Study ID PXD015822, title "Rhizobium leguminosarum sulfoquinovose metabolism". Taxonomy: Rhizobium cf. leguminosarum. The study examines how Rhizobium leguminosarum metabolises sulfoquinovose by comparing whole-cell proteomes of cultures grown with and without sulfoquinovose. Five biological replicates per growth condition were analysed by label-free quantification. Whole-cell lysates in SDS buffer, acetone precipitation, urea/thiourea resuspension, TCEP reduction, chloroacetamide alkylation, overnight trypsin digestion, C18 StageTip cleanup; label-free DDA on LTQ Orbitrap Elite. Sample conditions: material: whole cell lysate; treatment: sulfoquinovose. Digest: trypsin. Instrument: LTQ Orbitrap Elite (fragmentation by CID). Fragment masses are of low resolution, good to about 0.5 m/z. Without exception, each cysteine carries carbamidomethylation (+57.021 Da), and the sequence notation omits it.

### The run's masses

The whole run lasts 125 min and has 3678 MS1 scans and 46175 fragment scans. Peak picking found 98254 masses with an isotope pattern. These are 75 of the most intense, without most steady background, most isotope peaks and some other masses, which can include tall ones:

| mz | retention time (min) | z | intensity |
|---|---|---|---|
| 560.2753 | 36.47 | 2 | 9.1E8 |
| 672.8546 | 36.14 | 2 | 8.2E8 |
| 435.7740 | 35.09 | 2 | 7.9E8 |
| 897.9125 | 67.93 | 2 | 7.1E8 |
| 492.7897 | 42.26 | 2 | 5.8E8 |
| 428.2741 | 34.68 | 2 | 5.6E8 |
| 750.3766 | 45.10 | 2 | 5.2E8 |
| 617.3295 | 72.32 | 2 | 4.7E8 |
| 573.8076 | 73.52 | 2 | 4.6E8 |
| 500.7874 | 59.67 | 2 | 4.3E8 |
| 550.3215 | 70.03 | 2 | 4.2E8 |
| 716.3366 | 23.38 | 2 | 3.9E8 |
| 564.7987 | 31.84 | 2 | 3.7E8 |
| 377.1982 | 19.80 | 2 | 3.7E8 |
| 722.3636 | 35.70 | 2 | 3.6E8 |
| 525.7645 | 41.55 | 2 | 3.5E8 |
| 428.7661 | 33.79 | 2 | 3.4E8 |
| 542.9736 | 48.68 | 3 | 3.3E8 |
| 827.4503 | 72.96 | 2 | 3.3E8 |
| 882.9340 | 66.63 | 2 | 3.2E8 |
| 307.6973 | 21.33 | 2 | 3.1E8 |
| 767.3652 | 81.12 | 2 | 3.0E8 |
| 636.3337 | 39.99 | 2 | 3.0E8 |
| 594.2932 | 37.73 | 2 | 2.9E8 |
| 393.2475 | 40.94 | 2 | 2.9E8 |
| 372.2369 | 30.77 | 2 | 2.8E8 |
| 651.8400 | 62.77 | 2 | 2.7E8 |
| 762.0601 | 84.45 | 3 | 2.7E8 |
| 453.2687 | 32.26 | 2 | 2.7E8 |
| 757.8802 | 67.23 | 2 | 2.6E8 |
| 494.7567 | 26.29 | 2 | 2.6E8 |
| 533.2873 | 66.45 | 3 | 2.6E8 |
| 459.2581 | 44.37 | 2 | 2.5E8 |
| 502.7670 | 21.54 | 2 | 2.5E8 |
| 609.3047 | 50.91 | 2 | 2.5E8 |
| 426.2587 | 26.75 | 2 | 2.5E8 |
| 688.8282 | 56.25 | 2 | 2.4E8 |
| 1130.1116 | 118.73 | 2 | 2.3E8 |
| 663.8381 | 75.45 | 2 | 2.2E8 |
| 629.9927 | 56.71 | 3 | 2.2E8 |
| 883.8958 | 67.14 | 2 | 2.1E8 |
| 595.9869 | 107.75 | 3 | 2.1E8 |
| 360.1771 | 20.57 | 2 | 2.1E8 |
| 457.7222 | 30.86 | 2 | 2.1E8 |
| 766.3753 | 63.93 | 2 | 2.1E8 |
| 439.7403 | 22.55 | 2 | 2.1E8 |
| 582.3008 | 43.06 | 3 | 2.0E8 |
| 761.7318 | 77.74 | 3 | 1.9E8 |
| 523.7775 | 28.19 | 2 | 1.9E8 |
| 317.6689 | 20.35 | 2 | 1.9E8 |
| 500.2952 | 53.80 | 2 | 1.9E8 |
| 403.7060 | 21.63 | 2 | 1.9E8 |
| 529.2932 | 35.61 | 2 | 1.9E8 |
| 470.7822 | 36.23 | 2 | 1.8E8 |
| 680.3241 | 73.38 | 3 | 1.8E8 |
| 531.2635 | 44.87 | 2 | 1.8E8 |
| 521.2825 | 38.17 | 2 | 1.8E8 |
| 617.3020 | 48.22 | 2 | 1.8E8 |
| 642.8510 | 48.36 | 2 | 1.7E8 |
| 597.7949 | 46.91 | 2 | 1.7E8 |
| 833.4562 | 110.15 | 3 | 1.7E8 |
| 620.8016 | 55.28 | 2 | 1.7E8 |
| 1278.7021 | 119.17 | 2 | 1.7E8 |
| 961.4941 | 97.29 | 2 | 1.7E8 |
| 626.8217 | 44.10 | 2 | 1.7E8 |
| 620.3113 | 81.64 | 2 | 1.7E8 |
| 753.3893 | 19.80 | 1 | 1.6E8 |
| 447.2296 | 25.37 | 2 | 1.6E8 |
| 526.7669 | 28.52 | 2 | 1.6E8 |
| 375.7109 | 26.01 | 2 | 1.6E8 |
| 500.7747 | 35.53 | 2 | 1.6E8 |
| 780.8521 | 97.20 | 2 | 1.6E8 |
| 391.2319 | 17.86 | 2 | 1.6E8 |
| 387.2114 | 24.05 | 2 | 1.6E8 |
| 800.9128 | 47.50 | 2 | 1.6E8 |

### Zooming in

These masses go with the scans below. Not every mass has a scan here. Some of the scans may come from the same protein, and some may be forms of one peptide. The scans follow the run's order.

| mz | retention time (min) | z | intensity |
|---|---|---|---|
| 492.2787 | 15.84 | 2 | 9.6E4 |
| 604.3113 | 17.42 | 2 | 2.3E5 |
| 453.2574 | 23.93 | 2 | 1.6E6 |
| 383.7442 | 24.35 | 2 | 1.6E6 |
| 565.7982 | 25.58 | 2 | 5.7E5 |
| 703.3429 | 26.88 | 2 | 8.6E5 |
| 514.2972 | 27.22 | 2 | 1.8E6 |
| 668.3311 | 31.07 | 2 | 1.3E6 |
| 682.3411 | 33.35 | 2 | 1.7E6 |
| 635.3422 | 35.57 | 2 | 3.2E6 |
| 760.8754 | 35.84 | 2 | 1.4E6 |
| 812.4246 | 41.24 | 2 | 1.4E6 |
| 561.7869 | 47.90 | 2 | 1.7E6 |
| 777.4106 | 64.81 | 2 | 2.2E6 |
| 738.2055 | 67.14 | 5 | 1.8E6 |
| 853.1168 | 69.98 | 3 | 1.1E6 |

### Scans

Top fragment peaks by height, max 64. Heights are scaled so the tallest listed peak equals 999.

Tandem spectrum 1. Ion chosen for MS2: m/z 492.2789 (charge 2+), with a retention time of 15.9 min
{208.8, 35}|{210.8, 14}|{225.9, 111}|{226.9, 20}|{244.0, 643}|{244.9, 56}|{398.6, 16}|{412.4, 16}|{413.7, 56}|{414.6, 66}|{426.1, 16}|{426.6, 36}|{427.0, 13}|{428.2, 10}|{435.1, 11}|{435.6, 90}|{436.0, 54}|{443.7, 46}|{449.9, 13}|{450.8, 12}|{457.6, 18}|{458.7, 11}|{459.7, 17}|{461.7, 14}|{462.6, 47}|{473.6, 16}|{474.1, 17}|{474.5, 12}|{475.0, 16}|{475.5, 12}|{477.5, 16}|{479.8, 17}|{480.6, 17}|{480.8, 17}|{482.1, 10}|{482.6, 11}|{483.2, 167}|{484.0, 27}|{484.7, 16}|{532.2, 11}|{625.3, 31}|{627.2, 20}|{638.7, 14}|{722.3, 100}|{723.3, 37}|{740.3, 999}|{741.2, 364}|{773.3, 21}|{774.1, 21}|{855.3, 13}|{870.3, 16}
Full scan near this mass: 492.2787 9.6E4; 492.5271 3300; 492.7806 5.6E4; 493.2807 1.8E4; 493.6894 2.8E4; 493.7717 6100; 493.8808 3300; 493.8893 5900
Candidate: IPAGTGKDPK
Conf.: very low
Alternative assignments: LPTGAGKDPK (very low)
The fragments do not clearly separate these candidates.
Peak annotations for the leading candidate: 244.0 [y2] | 773.3 [y8] | 435.6 [y9²⁺] | 625.3 [b7] | 740.3 [b8] | 225.9 [y2-H2O] | 627.2 [y6-H2O] | 722.3 [b8-H2O] | 483.2 [precursor-H2O²⁺] | 741.2 [b8 isotope]

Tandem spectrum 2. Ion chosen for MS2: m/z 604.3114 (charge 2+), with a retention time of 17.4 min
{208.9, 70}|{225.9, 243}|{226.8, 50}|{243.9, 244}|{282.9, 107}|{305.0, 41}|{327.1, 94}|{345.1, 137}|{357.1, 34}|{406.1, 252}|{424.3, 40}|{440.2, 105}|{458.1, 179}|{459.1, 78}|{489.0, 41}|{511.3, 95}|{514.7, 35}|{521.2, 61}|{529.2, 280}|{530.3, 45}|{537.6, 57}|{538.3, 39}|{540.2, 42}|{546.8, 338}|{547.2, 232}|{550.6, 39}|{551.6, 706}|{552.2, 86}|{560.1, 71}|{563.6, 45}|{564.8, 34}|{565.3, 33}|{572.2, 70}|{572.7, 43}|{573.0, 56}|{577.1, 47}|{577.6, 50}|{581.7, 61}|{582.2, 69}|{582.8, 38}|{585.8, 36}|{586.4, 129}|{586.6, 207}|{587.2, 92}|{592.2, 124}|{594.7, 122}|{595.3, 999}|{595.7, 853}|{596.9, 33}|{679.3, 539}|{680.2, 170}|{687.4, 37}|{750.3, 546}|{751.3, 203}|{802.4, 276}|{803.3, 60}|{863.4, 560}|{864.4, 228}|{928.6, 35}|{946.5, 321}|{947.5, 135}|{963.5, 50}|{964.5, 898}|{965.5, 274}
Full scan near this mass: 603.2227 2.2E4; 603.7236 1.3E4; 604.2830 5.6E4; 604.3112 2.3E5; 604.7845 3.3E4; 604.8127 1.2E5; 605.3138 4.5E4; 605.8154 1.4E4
Candidate: DKTLASADTTGK
Conf.: very high
Peak annotations: 305.0 [y3] | 406.1 [y4] | 521.2 [y5] | 592.2 [y6] | 679.3 [y7] | 750.3 [y8] | 863.4 [y9] | 964.5 [y10] | 546.8 [y11²⁺] | 243.9 [b2] | 345.1 [b3] | 458.1 [b4] | 529.2 [b5] | 687.4 [b7] | 802.4 [b8] | 225.9 [b2-H2O] | 327.1 [b3-H2O] | 440.2 [b4-H2O] | 511.3 [b5-H2O] | 595.3 [precursor-H2O²⁺] | 530.3 [b5 isotope] | 680.2 [y7 isotope] | 751.3 [y8 isotope] | 803.3 [b8 isotope] | 864.4 [y9 isotope] | 965.5 [y10 isotope]

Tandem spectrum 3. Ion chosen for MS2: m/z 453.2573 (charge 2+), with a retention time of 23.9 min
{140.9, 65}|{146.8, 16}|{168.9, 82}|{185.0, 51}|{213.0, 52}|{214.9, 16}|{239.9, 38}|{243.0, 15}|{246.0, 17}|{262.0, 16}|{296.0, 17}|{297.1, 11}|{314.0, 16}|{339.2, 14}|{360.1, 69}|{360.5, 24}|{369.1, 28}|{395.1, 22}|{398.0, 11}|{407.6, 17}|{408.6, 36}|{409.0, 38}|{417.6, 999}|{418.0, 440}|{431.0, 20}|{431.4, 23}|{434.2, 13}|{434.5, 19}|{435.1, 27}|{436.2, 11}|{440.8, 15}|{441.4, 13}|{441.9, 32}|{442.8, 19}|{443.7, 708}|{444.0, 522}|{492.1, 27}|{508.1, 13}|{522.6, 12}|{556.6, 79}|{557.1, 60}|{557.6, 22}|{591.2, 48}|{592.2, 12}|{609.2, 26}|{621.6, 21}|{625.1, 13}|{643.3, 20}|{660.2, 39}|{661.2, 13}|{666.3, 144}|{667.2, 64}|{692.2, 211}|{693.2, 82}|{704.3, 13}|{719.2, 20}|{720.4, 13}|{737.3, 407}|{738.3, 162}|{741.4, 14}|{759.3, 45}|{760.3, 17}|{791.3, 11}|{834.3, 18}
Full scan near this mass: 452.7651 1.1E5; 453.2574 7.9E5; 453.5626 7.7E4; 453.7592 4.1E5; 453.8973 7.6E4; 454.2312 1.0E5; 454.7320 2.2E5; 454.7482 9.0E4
Candidate: APAGTYVVK
Conf.: very high
Peak annotations: 609.2 [y5] | 666.3 [y6] | 737.3 [y7] | 369.1 [y7²⁺] | 417.6 [y8²⁺] | 168.9 [b2] | 239.9 [b3] | 660.2 [b7] | 759.3 [b8] | 591.2 [y5-H2O] | 408.6 [y8-H2O²⁺] | 140.9 [a2] | 444.0 [precursor-H2O²⁺] | 592.2 [y5-H2O isotope] | 661.2 [b7 isotope] | 667.2 [y6 isotope] | 738.3 [y7 isotope] | 760.3 [b8 isotope]

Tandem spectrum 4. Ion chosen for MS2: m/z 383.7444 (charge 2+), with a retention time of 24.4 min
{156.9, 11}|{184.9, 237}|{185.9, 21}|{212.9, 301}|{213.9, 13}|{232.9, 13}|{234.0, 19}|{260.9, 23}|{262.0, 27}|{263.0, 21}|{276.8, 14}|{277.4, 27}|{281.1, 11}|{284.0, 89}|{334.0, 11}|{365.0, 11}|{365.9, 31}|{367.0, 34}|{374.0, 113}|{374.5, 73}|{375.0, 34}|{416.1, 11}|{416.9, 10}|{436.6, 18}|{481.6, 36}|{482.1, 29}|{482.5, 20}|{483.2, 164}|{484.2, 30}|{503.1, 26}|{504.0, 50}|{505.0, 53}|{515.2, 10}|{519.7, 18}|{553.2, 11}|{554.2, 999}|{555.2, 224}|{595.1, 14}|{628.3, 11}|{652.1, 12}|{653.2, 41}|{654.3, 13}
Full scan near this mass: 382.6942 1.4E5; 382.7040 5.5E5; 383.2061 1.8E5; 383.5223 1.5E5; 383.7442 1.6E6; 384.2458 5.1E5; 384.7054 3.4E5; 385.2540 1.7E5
Candidate: LVAPAAPK
Conf.: moderate
Peak annotations: 483.2 [y5] | 554.2 [y6] | 653.2 [y7] | 212.9 [b2] | 284.0 [b3] | 184.9 [a2] | 374.5 [precursor-H2O²⁺] | 484.2 [y5 isotope] | 555.2 [y6 isotope] | 654.3 [y7 isotope]

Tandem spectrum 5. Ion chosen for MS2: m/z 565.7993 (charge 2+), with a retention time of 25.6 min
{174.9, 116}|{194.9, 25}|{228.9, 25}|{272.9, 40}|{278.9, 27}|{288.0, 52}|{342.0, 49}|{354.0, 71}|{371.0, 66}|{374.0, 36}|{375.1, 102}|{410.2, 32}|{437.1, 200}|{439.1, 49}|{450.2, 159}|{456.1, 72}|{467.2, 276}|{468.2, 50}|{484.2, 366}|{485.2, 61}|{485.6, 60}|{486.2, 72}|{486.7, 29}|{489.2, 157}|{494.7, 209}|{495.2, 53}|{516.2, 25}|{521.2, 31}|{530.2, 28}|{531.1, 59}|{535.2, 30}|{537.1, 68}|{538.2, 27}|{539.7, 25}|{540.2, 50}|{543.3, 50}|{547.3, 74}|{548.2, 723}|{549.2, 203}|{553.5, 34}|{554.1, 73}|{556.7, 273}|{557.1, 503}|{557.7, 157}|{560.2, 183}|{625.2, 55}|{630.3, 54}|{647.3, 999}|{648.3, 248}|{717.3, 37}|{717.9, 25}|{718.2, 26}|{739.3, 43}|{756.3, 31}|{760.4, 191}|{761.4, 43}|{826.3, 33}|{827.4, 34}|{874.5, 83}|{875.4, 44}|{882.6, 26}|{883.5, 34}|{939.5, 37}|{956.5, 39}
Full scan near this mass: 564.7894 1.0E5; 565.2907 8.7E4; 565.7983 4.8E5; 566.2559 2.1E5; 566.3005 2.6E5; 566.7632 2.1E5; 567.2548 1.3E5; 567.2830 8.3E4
Candidate: AANNLSANSLR
Conf.: very high
Peak annotations: 174.9 [y1] | 288.0 [y2] | 375.1 [y3] | 489.2 [y4] | 560.2 [y5] | 647.3 [y6] | 760.4 [y7] | 874.5 [y8] | 494.7 [y9²⁺] | 530.2 [y10²⁺] | 371.0 [b4] | 484.2 [b5] | 756.3 [b8] | 956.5 [b10] | 630.3 [y6-NH3] | 354.0 [b4-NH3] | 467.2 [b5-NH3] | 554.1 [b6-NH3] | 625.2 [b7-NH3] | 739.3 [b8-NH3] | 826.3 [b9-NH3] | 939.5 [b10-NH3] | 557.1 [precursor-H2O²⁺] | 468.2 [b5-NH3 isotope] | 485.2 [b5 isotope] | 648.3 [y6 isotope] | 761.4 [y7 isotope] | 875.4 [y8 isotope]

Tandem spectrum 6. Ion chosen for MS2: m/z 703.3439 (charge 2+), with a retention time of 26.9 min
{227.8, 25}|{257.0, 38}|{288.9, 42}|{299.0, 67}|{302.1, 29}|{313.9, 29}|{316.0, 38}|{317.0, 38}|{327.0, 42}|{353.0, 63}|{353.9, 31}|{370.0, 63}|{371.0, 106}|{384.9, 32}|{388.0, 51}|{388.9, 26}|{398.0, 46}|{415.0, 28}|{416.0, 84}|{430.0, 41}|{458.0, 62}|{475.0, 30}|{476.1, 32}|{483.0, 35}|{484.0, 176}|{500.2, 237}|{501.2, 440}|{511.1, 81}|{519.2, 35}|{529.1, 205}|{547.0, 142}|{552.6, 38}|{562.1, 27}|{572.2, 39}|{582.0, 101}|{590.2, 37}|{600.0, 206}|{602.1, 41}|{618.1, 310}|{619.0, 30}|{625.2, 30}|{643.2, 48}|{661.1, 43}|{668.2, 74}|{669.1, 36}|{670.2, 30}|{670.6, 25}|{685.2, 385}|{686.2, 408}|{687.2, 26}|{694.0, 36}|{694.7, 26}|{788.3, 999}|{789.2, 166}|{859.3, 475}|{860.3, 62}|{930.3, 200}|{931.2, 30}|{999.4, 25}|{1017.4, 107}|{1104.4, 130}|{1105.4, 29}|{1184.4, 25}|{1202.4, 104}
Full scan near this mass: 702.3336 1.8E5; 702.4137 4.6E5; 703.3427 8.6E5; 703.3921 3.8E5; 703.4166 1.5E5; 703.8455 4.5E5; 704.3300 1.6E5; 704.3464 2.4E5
Candidate: SDVSSAAPESTGIGK
Conf.: very high
Peak annotations: 317.0 [y3] | 475.0 [y5] | 562.1 [y6] | 788.3 [y8] | 859.3 [y9] | 930.3 [y10] | 1017.4 [y11] | 1104.4 [y12] | 552.6 [y12²⁺] | 302.1 [b3] | 476.1 [b5] | 547.0 [b6] | 618.1 [b7] | 931.2 [b10] | 1202.4 [b13] | 299.0 [y3-H2O] | 999.4 [y11-H2O] | 500.2 [y11-H2O²⁺] | 371.0 [b4-H2O] | 529.1 [b6-H2O] | 600.0 [b7-H2O] | 1184.4 [b13-H2O] | 519.2 [a6] | 590.2 [a7] | 619.0 [b7 isotope] | 789.2 [y8 isotope] | 860.3 [y9 isotope] | 1105.4 [y12 isotope]

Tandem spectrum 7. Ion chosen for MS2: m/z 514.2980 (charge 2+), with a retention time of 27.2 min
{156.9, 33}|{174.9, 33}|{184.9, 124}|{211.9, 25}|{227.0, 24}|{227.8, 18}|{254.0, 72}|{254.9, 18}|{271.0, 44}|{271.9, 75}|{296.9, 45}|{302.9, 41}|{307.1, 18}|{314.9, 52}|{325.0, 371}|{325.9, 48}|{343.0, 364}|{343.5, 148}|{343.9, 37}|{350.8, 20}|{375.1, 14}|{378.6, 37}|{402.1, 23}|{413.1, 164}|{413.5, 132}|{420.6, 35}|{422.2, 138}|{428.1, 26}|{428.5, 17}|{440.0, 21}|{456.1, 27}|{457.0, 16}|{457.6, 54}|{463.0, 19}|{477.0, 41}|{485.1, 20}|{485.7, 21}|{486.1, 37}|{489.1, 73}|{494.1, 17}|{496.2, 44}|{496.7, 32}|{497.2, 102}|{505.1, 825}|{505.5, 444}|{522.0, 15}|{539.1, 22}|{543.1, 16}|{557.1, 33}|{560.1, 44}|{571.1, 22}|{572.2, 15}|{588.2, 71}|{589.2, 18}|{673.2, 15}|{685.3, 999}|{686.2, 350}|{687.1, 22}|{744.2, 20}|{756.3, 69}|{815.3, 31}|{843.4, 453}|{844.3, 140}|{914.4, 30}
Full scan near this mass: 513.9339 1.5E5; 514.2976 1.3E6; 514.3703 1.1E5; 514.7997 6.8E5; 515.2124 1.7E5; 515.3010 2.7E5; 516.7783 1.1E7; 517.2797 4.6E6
Candidate: LASAPVSVQR
Conf.: very high
Peak annotations: 174.9 [y1] | 302.9 [y2] | 402.1 [y3] | 489.1 [y4] | 588.2 [y5] | 685.3 [y6] | 343.5 [y6²⁺] | 756.3 [y7] | 378.6 [y7²⁺] | 843.4 [y8] | 422.2 [y8²⁺] | 914.4 [y9] | 457.6 [y9²⁺] | 184.9 [b2] | 271.9 [b3] | 343.0 [b4] | 440.0 [b5] | 539.1 [b6] | 571.1 [y5-NH3] | 413.1 [y8-H2O²⁺] | 254.0 [b3-H2O] | 325.0 [b4-H2O] | 505.1 [precursor-H2O²⁺] | 589.2 [y5 isotope] | 686.2 [y6 isotope] | 844.3 [y8 isotope]

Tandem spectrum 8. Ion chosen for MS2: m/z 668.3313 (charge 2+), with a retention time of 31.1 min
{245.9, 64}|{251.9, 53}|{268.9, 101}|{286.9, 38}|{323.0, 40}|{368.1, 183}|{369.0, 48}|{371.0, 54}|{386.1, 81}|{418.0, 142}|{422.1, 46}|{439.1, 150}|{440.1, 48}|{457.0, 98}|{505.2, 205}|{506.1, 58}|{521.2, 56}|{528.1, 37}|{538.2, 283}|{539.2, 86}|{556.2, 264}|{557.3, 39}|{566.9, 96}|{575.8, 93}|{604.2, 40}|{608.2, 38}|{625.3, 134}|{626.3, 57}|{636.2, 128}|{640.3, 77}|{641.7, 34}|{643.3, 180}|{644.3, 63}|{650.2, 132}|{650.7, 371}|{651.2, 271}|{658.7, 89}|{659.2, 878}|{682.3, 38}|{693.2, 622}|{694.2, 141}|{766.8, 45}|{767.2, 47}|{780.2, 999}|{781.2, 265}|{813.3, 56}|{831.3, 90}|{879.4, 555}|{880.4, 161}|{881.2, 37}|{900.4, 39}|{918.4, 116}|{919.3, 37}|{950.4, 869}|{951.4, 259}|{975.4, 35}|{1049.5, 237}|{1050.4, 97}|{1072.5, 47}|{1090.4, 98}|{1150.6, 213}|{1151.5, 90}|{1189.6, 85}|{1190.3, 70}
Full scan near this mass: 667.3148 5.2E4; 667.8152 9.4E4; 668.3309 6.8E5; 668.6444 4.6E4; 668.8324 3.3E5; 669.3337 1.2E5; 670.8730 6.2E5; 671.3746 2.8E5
Candidate: GQTVAVSGMSGDVK
Conf.: very high
Peak annotations: 418.0 [y4] | 505.2 [y5] | 636.2 [y6] | 693.2 [y7] | 780.2 [y8] | 879.4 [y9] | 950.4 [y10] | 1049.5 [y11] | 1150.6 [y12] | 575.8 [y12²⁺] | 386.1 [b4] | 457.0 [b5] | 556.2 [b6] | 643.3 [b7] | 831.3 [b9] | 918.4 [b10] | 975.4 [b11] | 1090.4 [b12] | 1189.6 [b13] | 566.9 [y12-H2O²⁺] | 368.1 [b4-H2O] | 439.1 [b5-H2O] | 538.2 [b6-H2O] | 625.3 [b7-H2O] | 682.3 [b8-H2O] | 813.3 [b9-H2O] | 900.4 [b10-H2O] | 1072.5 [b12-H2O] | 659.2 [precursor-H2O²⁺] | 506.1 [y5 isotope] | 557.3 [b6 isotope] | 644.3 [b7 isotope] | 694.2 [y7 isotope] | 781.2 [y8 isotope] | 880.4 [y9 isotope] | 919.3 [b10 isotope] | 951.4 [y10 isotope] | 1050.4 [y11 isotope] | 1151.5 [y12 isotope]

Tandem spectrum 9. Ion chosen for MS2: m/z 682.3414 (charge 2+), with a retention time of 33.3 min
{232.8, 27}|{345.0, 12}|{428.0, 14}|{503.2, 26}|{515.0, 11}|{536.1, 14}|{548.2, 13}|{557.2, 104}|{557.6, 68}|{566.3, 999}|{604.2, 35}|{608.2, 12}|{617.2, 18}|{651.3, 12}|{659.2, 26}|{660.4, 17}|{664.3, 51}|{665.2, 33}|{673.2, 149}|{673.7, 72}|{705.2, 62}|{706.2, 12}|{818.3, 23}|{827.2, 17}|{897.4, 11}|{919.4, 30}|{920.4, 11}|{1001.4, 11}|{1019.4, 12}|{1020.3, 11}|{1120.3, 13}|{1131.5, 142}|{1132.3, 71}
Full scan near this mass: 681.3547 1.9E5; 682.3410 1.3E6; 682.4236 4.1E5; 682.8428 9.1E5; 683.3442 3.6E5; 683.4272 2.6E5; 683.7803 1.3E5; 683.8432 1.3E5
Candidate: MTPDTLTTGTTPK
Conf.: very high
Peak annotations: 345.0 [y3] | 503.2 [y5] | 604.2 [y6] | 705.2 [y7] | 818.3 [y8] | 919.4 [y9] | 1131.5 [y11] | 566.3 [y11²⁺] | 232.8 [b2] | 659.2 [b6] | 557.2 [y11-H2O²⁺] | 1001.4 [b10-H2O] | 673.2 [precursor-H2O²⁺] | 706.2 [y7 isotope] | 920.4 [y9 isotope] | 1132.3 [y11 isotope]

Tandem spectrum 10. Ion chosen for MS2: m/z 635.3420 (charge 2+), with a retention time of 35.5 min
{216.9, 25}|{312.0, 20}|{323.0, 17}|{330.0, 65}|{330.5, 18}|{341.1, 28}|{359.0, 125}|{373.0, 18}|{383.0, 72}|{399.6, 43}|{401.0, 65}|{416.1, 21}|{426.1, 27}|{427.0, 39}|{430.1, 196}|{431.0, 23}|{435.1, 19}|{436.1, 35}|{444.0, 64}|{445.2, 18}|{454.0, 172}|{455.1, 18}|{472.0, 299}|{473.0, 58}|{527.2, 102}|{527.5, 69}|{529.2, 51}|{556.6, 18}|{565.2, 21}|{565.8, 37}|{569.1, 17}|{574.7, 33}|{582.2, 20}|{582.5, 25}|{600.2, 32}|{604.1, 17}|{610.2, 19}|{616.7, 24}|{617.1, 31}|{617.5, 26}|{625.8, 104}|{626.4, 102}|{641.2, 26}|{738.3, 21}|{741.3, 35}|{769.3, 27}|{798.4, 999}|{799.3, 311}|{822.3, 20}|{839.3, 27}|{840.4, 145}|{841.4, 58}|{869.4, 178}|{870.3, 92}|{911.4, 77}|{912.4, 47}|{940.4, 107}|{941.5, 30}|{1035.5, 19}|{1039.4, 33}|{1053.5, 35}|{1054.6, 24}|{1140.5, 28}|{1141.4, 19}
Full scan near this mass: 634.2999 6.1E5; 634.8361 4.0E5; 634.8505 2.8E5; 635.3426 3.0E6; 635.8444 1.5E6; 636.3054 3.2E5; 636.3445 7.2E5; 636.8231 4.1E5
Candidate: SELAAPTAVAPSR
Conf.: very high
Peak annotations: 359.0 [y3] | 430.1 [y4] | 529.2 [y5] | 600.2 [y6] | 798.4 [y8] | 399.6 [y8²⁺] | 869.4 [y9] | 940.4 [y10] | 1053.5 [y11] | 527.2 [y11²⁺] | 216.9 [b2] | 330.0 [b3] | 401.0 [b4] | 472.0 [b5] | 741.3 [b8] | 840.4 [b9] | 911.4 [b10] | 341.1 [y3-H2O] | 582.2 [y6-H2O] | 312.0 [b3-H2O] | 383.0 [b4-H2O] | 454.0 [b5-H2O] | 626.4 [precursor-H2O²⁺] | 431.0 [y4 isotope] | 455.1 [b5-H2O isotope] | 473.0 [b5 isotope] | 799.3 [y8 isotope] | 841.4 [b9 isotope] | 870.3 [y9 isotope] | 912.4 [b10 isotope] | 941.5 [y10 isotope] | 1054.6 [y11 isotope]

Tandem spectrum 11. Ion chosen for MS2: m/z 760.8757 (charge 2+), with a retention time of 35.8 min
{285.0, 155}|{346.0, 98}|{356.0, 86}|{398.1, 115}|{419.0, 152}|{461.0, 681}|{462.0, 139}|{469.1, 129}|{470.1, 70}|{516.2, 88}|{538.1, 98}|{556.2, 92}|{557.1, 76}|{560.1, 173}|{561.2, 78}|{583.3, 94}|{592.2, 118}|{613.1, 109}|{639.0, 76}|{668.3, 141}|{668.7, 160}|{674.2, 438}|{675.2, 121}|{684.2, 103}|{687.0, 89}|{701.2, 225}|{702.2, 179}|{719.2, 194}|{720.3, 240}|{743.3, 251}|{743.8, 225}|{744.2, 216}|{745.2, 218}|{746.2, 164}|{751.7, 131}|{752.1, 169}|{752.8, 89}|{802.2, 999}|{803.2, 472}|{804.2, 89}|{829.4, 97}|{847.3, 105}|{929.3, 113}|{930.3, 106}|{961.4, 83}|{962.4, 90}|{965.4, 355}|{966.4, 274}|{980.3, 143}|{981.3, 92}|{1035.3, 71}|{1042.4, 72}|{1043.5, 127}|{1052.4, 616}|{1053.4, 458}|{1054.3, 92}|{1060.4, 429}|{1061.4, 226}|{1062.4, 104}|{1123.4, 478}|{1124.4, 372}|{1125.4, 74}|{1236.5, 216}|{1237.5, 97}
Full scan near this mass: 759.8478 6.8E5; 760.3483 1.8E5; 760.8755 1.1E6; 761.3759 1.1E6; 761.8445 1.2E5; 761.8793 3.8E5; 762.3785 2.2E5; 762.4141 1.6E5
Candidate: GQVIASYGANVN(+0.98)GNR
Conf.: high
Alternative assignments: GQVIASYGANVNGN(+0.98)R (very low)
The fragments leave the site open.
Peak annotations for the leading candidate: 346.0 [y3] | 461.0 [y4] | 560.1 [y5] | 674.2 [y6] | 745.2 [y7] | 802.2 [y8] | 965.4 [y9] | 1052.4 [y10] | 1123.4 [y11] | 1236.5 [y12] | 668.3 [y13²⁺] | 285.0 [b3] | 398.1 [b4] | 469.1 [b5] | 556.2 [b6] | 719.2 [b7] | 847.3 [b9] | 961.4 [b10] | 1060.4 [b11] | 1035.3 [y10-NH3] | 538.1 [b6-H2O] | 701.2 [b7-H2O] | 829.4 [b9-H2O] | 1042.4 [b11-H2O] | 1043.5 [b11-NH3] | 751.7 [precursor-H2O²⁺] | 462.0 [y4 isotope] | 561.2 [y5 isotope] | 675.2 [y6 isotope] | 803.2 [y8 isotope] | 966.4 [y9 isotope] | 1053.4 [y10 isotope] | 1061.4 [b11 isotope] | 1124.4 [y11 isotope] | 1237.5 [y12 isotope]

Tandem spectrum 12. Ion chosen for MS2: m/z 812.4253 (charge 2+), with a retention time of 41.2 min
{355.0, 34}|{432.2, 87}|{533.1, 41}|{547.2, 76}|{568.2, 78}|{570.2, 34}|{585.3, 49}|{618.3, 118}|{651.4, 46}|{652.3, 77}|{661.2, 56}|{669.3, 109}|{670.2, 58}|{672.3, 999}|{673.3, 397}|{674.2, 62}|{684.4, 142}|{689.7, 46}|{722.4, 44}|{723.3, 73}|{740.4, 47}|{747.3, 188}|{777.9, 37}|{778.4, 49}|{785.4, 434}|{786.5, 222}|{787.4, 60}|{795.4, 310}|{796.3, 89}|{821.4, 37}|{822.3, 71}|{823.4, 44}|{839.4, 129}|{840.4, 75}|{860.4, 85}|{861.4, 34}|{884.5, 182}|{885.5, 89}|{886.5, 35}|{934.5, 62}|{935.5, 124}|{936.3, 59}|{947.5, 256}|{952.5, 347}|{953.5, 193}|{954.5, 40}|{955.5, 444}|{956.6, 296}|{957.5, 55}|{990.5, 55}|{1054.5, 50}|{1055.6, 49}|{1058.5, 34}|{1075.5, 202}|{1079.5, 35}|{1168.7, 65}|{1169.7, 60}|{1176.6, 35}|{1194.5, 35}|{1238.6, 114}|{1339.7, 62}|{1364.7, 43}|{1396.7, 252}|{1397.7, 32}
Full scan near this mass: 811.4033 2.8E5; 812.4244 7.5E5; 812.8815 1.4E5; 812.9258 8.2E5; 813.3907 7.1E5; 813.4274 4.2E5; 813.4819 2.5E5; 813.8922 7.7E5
Candidate: TPEQNVAVIPGANSAR
Conf.: high
Peak annotations: 672.3 [y7] | 785.4 [y8] | 884.5 [y9] | 955.5 [y10] | 1054.5 [y11] | 1168.7 [y12] | 570.2 [b5] | 669.3 [b6] | 740.4 [b7] | 839.4 [b8] | 952.5 [b9] | 651.4 [b6-H2O] | 652.3 [b6-NH3] | 722.4 [b7-H2O] | 723.3 [b7-NH3] | 821.4 [b8-H2O] | 822.3 [b8-NH3] | 934.5 [b9-H2O] | 935.5 [b9-NH3] | 670.2 [b6 isotope] | 673.3 [y7 isotope] | 786.5 [y8 isotope] | 823.4 [b8-NH3 isotope] | 840.4 [b8 isotope] | 885.5 [y9 isotope] | 936.3 [b9-NH3 isotope] | 953.5 [b9 isotope] | 956.6 [y10 isotope] | 1169.7 [y12 isotope]

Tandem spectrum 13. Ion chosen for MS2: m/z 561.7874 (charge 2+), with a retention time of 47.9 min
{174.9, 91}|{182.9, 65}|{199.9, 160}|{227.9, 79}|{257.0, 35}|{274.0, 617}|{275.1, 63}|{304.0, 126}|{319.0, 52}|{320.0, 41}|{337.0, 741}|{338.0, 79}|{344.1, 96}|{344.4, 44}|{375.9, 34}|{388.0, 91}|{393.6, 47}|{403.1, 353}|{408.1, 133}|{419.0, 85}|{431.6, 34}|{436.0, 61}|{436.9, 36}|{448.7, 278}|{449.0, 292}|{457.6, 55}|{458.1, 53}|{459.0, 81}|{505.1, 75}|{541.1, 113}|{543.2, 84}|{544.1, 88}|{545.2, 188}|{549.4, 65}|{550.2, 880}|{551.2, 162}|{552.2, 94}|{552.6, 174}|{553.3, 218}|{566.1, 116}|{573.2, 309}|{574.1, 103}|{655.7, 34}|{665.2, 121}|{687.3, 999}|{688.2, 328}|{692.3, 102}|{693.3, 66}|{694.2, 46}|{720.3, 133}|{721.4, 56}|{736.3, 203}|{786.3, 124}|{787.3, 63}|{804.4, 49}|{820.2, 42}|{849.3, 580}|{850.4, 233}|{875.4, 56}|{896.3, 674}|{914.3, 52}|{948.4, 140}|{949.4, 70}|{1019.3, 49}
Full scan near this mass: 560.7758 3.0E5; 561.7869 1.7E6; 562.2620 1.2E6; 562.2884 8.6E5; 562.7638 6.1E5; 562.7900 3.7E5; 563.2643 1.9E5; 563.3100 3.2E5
Candidate: (-17.03)-QPQVHFEVR
Conf.: very high
Peak annotations: 174.9 [y1] | 274.0 [y2] | 403.1 [y3] | 550.2 [y4] | 687.3 [y5] | 344.1 [y5²⁺] | 786.3 [y6] | 393.6 [y6²⁺] | 914.3 [y7] | 457.6 [y7²⁺] | 337.0 [b3] | 436.0 [b4] | 573.2 [b5] | 720.3 [b6] | 849.3 [b7] | 948.4 [b8] | 257.0 [y2-NH3] | 448.7 [y7-H2O²⁺] | 319.0 [b3-H2O] | 419.0 [b4-NH3] | 408.1 [a4] | 692.3 [a6] | 552.6 [precursor-H2O²⁺] | 551.2 [y4 isotope] | 574.1 [b5 isotope] | 688.2 [y5 isotope] | 721.4 [b6 isotope] | 787.3 [y6 isotope] | 850.4 [b7 isotope] | 949.4 [b8 isotope]

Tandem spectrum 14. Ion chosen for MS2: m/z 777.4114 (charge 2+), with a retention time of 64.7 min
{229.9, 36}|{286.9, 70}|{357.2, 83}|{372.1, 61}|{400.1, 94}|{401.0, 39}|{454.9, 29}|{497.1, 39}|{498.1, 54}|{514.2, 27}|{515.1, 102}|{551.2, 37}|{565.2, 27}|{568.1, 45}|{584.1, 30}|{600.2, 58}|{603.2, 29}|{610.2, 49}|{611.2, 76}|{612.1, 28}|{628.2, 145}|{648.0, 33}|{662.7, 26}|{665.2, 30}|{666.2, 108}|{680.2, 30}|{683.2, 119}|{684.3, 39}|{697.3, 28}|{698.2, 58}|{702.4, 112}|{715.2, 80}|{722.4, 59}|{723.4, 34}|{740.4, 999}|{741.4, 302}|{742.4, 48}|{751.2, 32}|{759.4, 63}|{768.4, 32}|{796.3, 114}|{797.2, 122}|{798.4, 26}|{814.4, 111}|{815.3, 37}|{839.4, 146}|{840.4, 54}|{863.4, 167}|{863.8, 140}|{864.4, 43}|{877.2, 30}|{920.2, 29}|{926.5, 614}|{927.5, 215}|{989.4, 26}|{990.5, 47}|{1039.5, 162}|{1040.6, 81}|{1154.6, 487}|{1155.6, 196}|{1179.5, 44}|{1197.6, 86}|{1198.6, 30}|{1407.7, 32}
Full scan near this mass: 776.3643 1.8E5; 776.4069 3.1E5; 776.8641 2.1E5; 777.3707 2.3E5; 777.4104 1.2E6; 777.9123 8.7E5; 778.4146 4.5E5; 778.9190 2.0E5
Candidate: NDGIDISVPQGTPIK
Conf.: very high
Peak annotations: 357.2 [y3] | 740.4 [y7] | 839.4 [y8] | 926.5 [y9] | 1039.5 [y10] | 1154.6 [y11] | 229.9 [b2] | 286.9 [b3] | 400.1 [b4] | 515.1 [b5] | 628.2 [b6] | 715.2 [b7] | 814.4 [b8] | 1197.6 [b12] | 1407.7 [b14] | 722.4 [y7-H2O] | 497.1 [b5-H2O] | 498.1 [b5-NH3] | 610.2 [b6-H2O] | 611.2 [b6-NH3] | 697.3 [b7-H2O] | 698.2 [b7-NH3] | 796.3 [b8-H2O] | 797.2 [b8-NH3] | 1179.5 [b12-H2O] | 372.1 [a4] | 600.2 [a6] | 768.4 [precursor-H2O²⁺] | 612.1 [b6-NH3 isotope] | 741.4 [y7 isotope] | 798.4 [b8-NH3 isotope] | 815.3 [b8 isotope] | 840.4 [y8 isotope] | 927.5 [y9 isotope] | 1040.6 [y10 isotope] | 1155.6 [y11 isotope] | 1198.6 [b12 isotope]

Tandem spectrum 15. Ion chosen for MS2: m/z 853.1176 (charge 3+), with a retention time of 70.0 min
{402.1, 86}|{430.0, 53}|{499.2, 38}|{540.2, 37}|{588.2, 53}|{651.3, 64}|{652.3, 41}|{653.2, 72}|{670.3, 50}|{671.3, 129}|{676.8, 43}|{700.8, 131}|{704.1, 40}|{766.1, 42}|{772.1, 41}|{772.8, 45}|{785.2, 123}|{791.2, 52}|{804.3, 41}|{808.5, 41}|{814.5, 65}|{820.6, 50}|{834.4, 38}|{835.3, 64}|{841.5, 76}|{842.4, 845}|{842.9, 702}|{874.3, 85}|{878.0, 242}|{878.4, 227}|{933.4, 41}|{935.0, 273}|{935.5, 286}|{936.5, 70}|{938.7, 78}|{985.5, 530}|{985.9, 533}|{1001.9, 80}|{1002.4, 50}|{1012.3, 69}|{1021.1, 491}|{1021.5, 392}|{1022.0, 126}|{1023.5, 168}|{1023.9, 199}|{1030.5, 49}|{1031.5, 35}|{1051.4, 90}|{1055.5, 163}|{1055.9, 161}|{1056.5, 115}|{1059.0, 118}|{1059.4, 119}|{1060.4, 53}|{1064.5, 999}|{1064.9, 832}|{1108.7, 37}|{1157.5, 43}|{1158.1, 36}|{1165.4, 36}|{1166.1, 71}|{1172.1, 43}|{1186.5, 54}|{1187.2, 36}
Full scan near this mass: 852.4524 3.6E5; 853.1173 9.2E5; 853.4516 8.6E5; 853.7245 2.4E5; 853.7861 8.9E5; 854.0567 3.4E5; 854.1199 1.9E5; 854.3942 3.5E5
Candidate: VSGWSATNAPSVTLRPGESIATLSR
Conf.: high
Peak annotations: 933.4 [y9] | 700.8 [y13²⁺] | 842.4 [y16²⁺] | 878.0 [y17²⁺] | 935.5 [y18²⁺] | 985.9 [y19²⁺] | 1021.1 [y20²⁺] | 1064.5 [y21²⁺] | 588.2 [b6] | 874.3 [b9] | 841.5 [b17²⁺] | 1055.5 [y21-H2O²⁺] | 671.3 [b7-H2O] | 402.1 [b8²⁺ or a4]

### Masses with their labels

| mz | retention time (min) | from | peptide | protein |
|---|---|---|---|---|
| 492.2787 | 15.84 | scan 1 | IPAGTGKDPK (only a guess) | Peptidoglycan DD-metalloendopeptidase family protein (A0A7Y2R3S7), if the peptide is right |
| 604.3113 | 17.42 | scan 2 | DKTLASADTTGK | Peptidoglycan DD-metalloendopeptidase family protein (A0A7Y2R3S7) |
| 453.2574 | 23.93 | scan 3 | APAGTYVVK | Peptidoglycan DD-metalloendopeptidase family protein (A0A7Y2R3S7) |
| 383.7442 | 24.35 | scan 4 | LVAPAAPK (uncertain) | Peptidoglycan DD-metalloendopeptidase family protein (A0A7Y2R3S7), if the peptide is right |
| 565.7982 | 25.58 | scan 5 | AANNLSANSLR | Peptidoglycan DD-metalloendopeptidase family protein (A0A7Y2R3S7) |
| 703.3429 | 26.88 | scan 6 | SDVSSAAPESTGIGK | Peptidoglycan DD-metalloendopeptidase family protein (A0A7Y2R3S7) |
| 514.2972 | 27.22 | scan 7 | LASAPVSVQR | Peptidoglycan DD-metalloendopeptidase family protein (A0A7Y2R3S7) |
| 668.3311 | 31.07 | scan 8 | GQTVAVSGMSGDVK | Peptidoglycan DD-metalloendopeptidase family protein (A0A7Y2R3S7) |
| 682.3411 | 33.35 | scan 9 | MTPDTLTTGTTPK | Peptidoglycan DD-metalloendopeptidase family protein (A0A7Y2R3S7) |
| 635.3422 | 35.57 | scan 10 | SELAAPTAVAPSR | Peptidoglycan DD-metalloendopeptidase family protein (A0A7Y2R3S7) |
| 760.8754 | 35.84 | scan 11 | GQVIASYGANVN(+0.98)GNR (site uncertain) | Peptidoglycan DD-metalloendopeptidase family protein (A0A7Y2R3S7) |
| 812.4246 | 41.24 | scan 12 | TPEQNVAVIPGANSAR | Peptidoglycan DD-metalloendopeptidase family protein (A0A7Y2R3S7) |
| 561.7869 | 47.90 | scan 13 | (-17.03)-QPQVHFEVR | Peptidoglycan DD-metalloendopeptidase family protein (A0A7Y2R3S7) |
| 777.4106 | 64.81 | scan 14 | NDGIDISVPQGTPIK | Peptidoglycan DD-metalloendopeptidase family protein (A0A7Y2R3S7) |
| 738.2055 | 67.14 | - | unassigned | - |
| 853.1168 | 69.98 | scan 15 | VSGWSATNAPSVTLRPGESIATLSR | Peptidoglycan DD-metalloendopeptidase family protein (A0A7Y2R3S7) |

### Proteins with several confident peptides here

- Scans 2, 3, 5, 6, 7, 8, 9, 10, 11, 12, 13, 14 and 15: 13 peptides of Peptidoglycan DD-metalloendopeptidase family protein (HLI17_10990, A0A7Y2R3S7, Rhizobium laguerreae). These scans cover residues 111-133, 164-201, 260-287, 298-306, 327-337, 399-413, 420-449 and 499-521 of its 534 residues. Scans 1 and 4 may belong here too.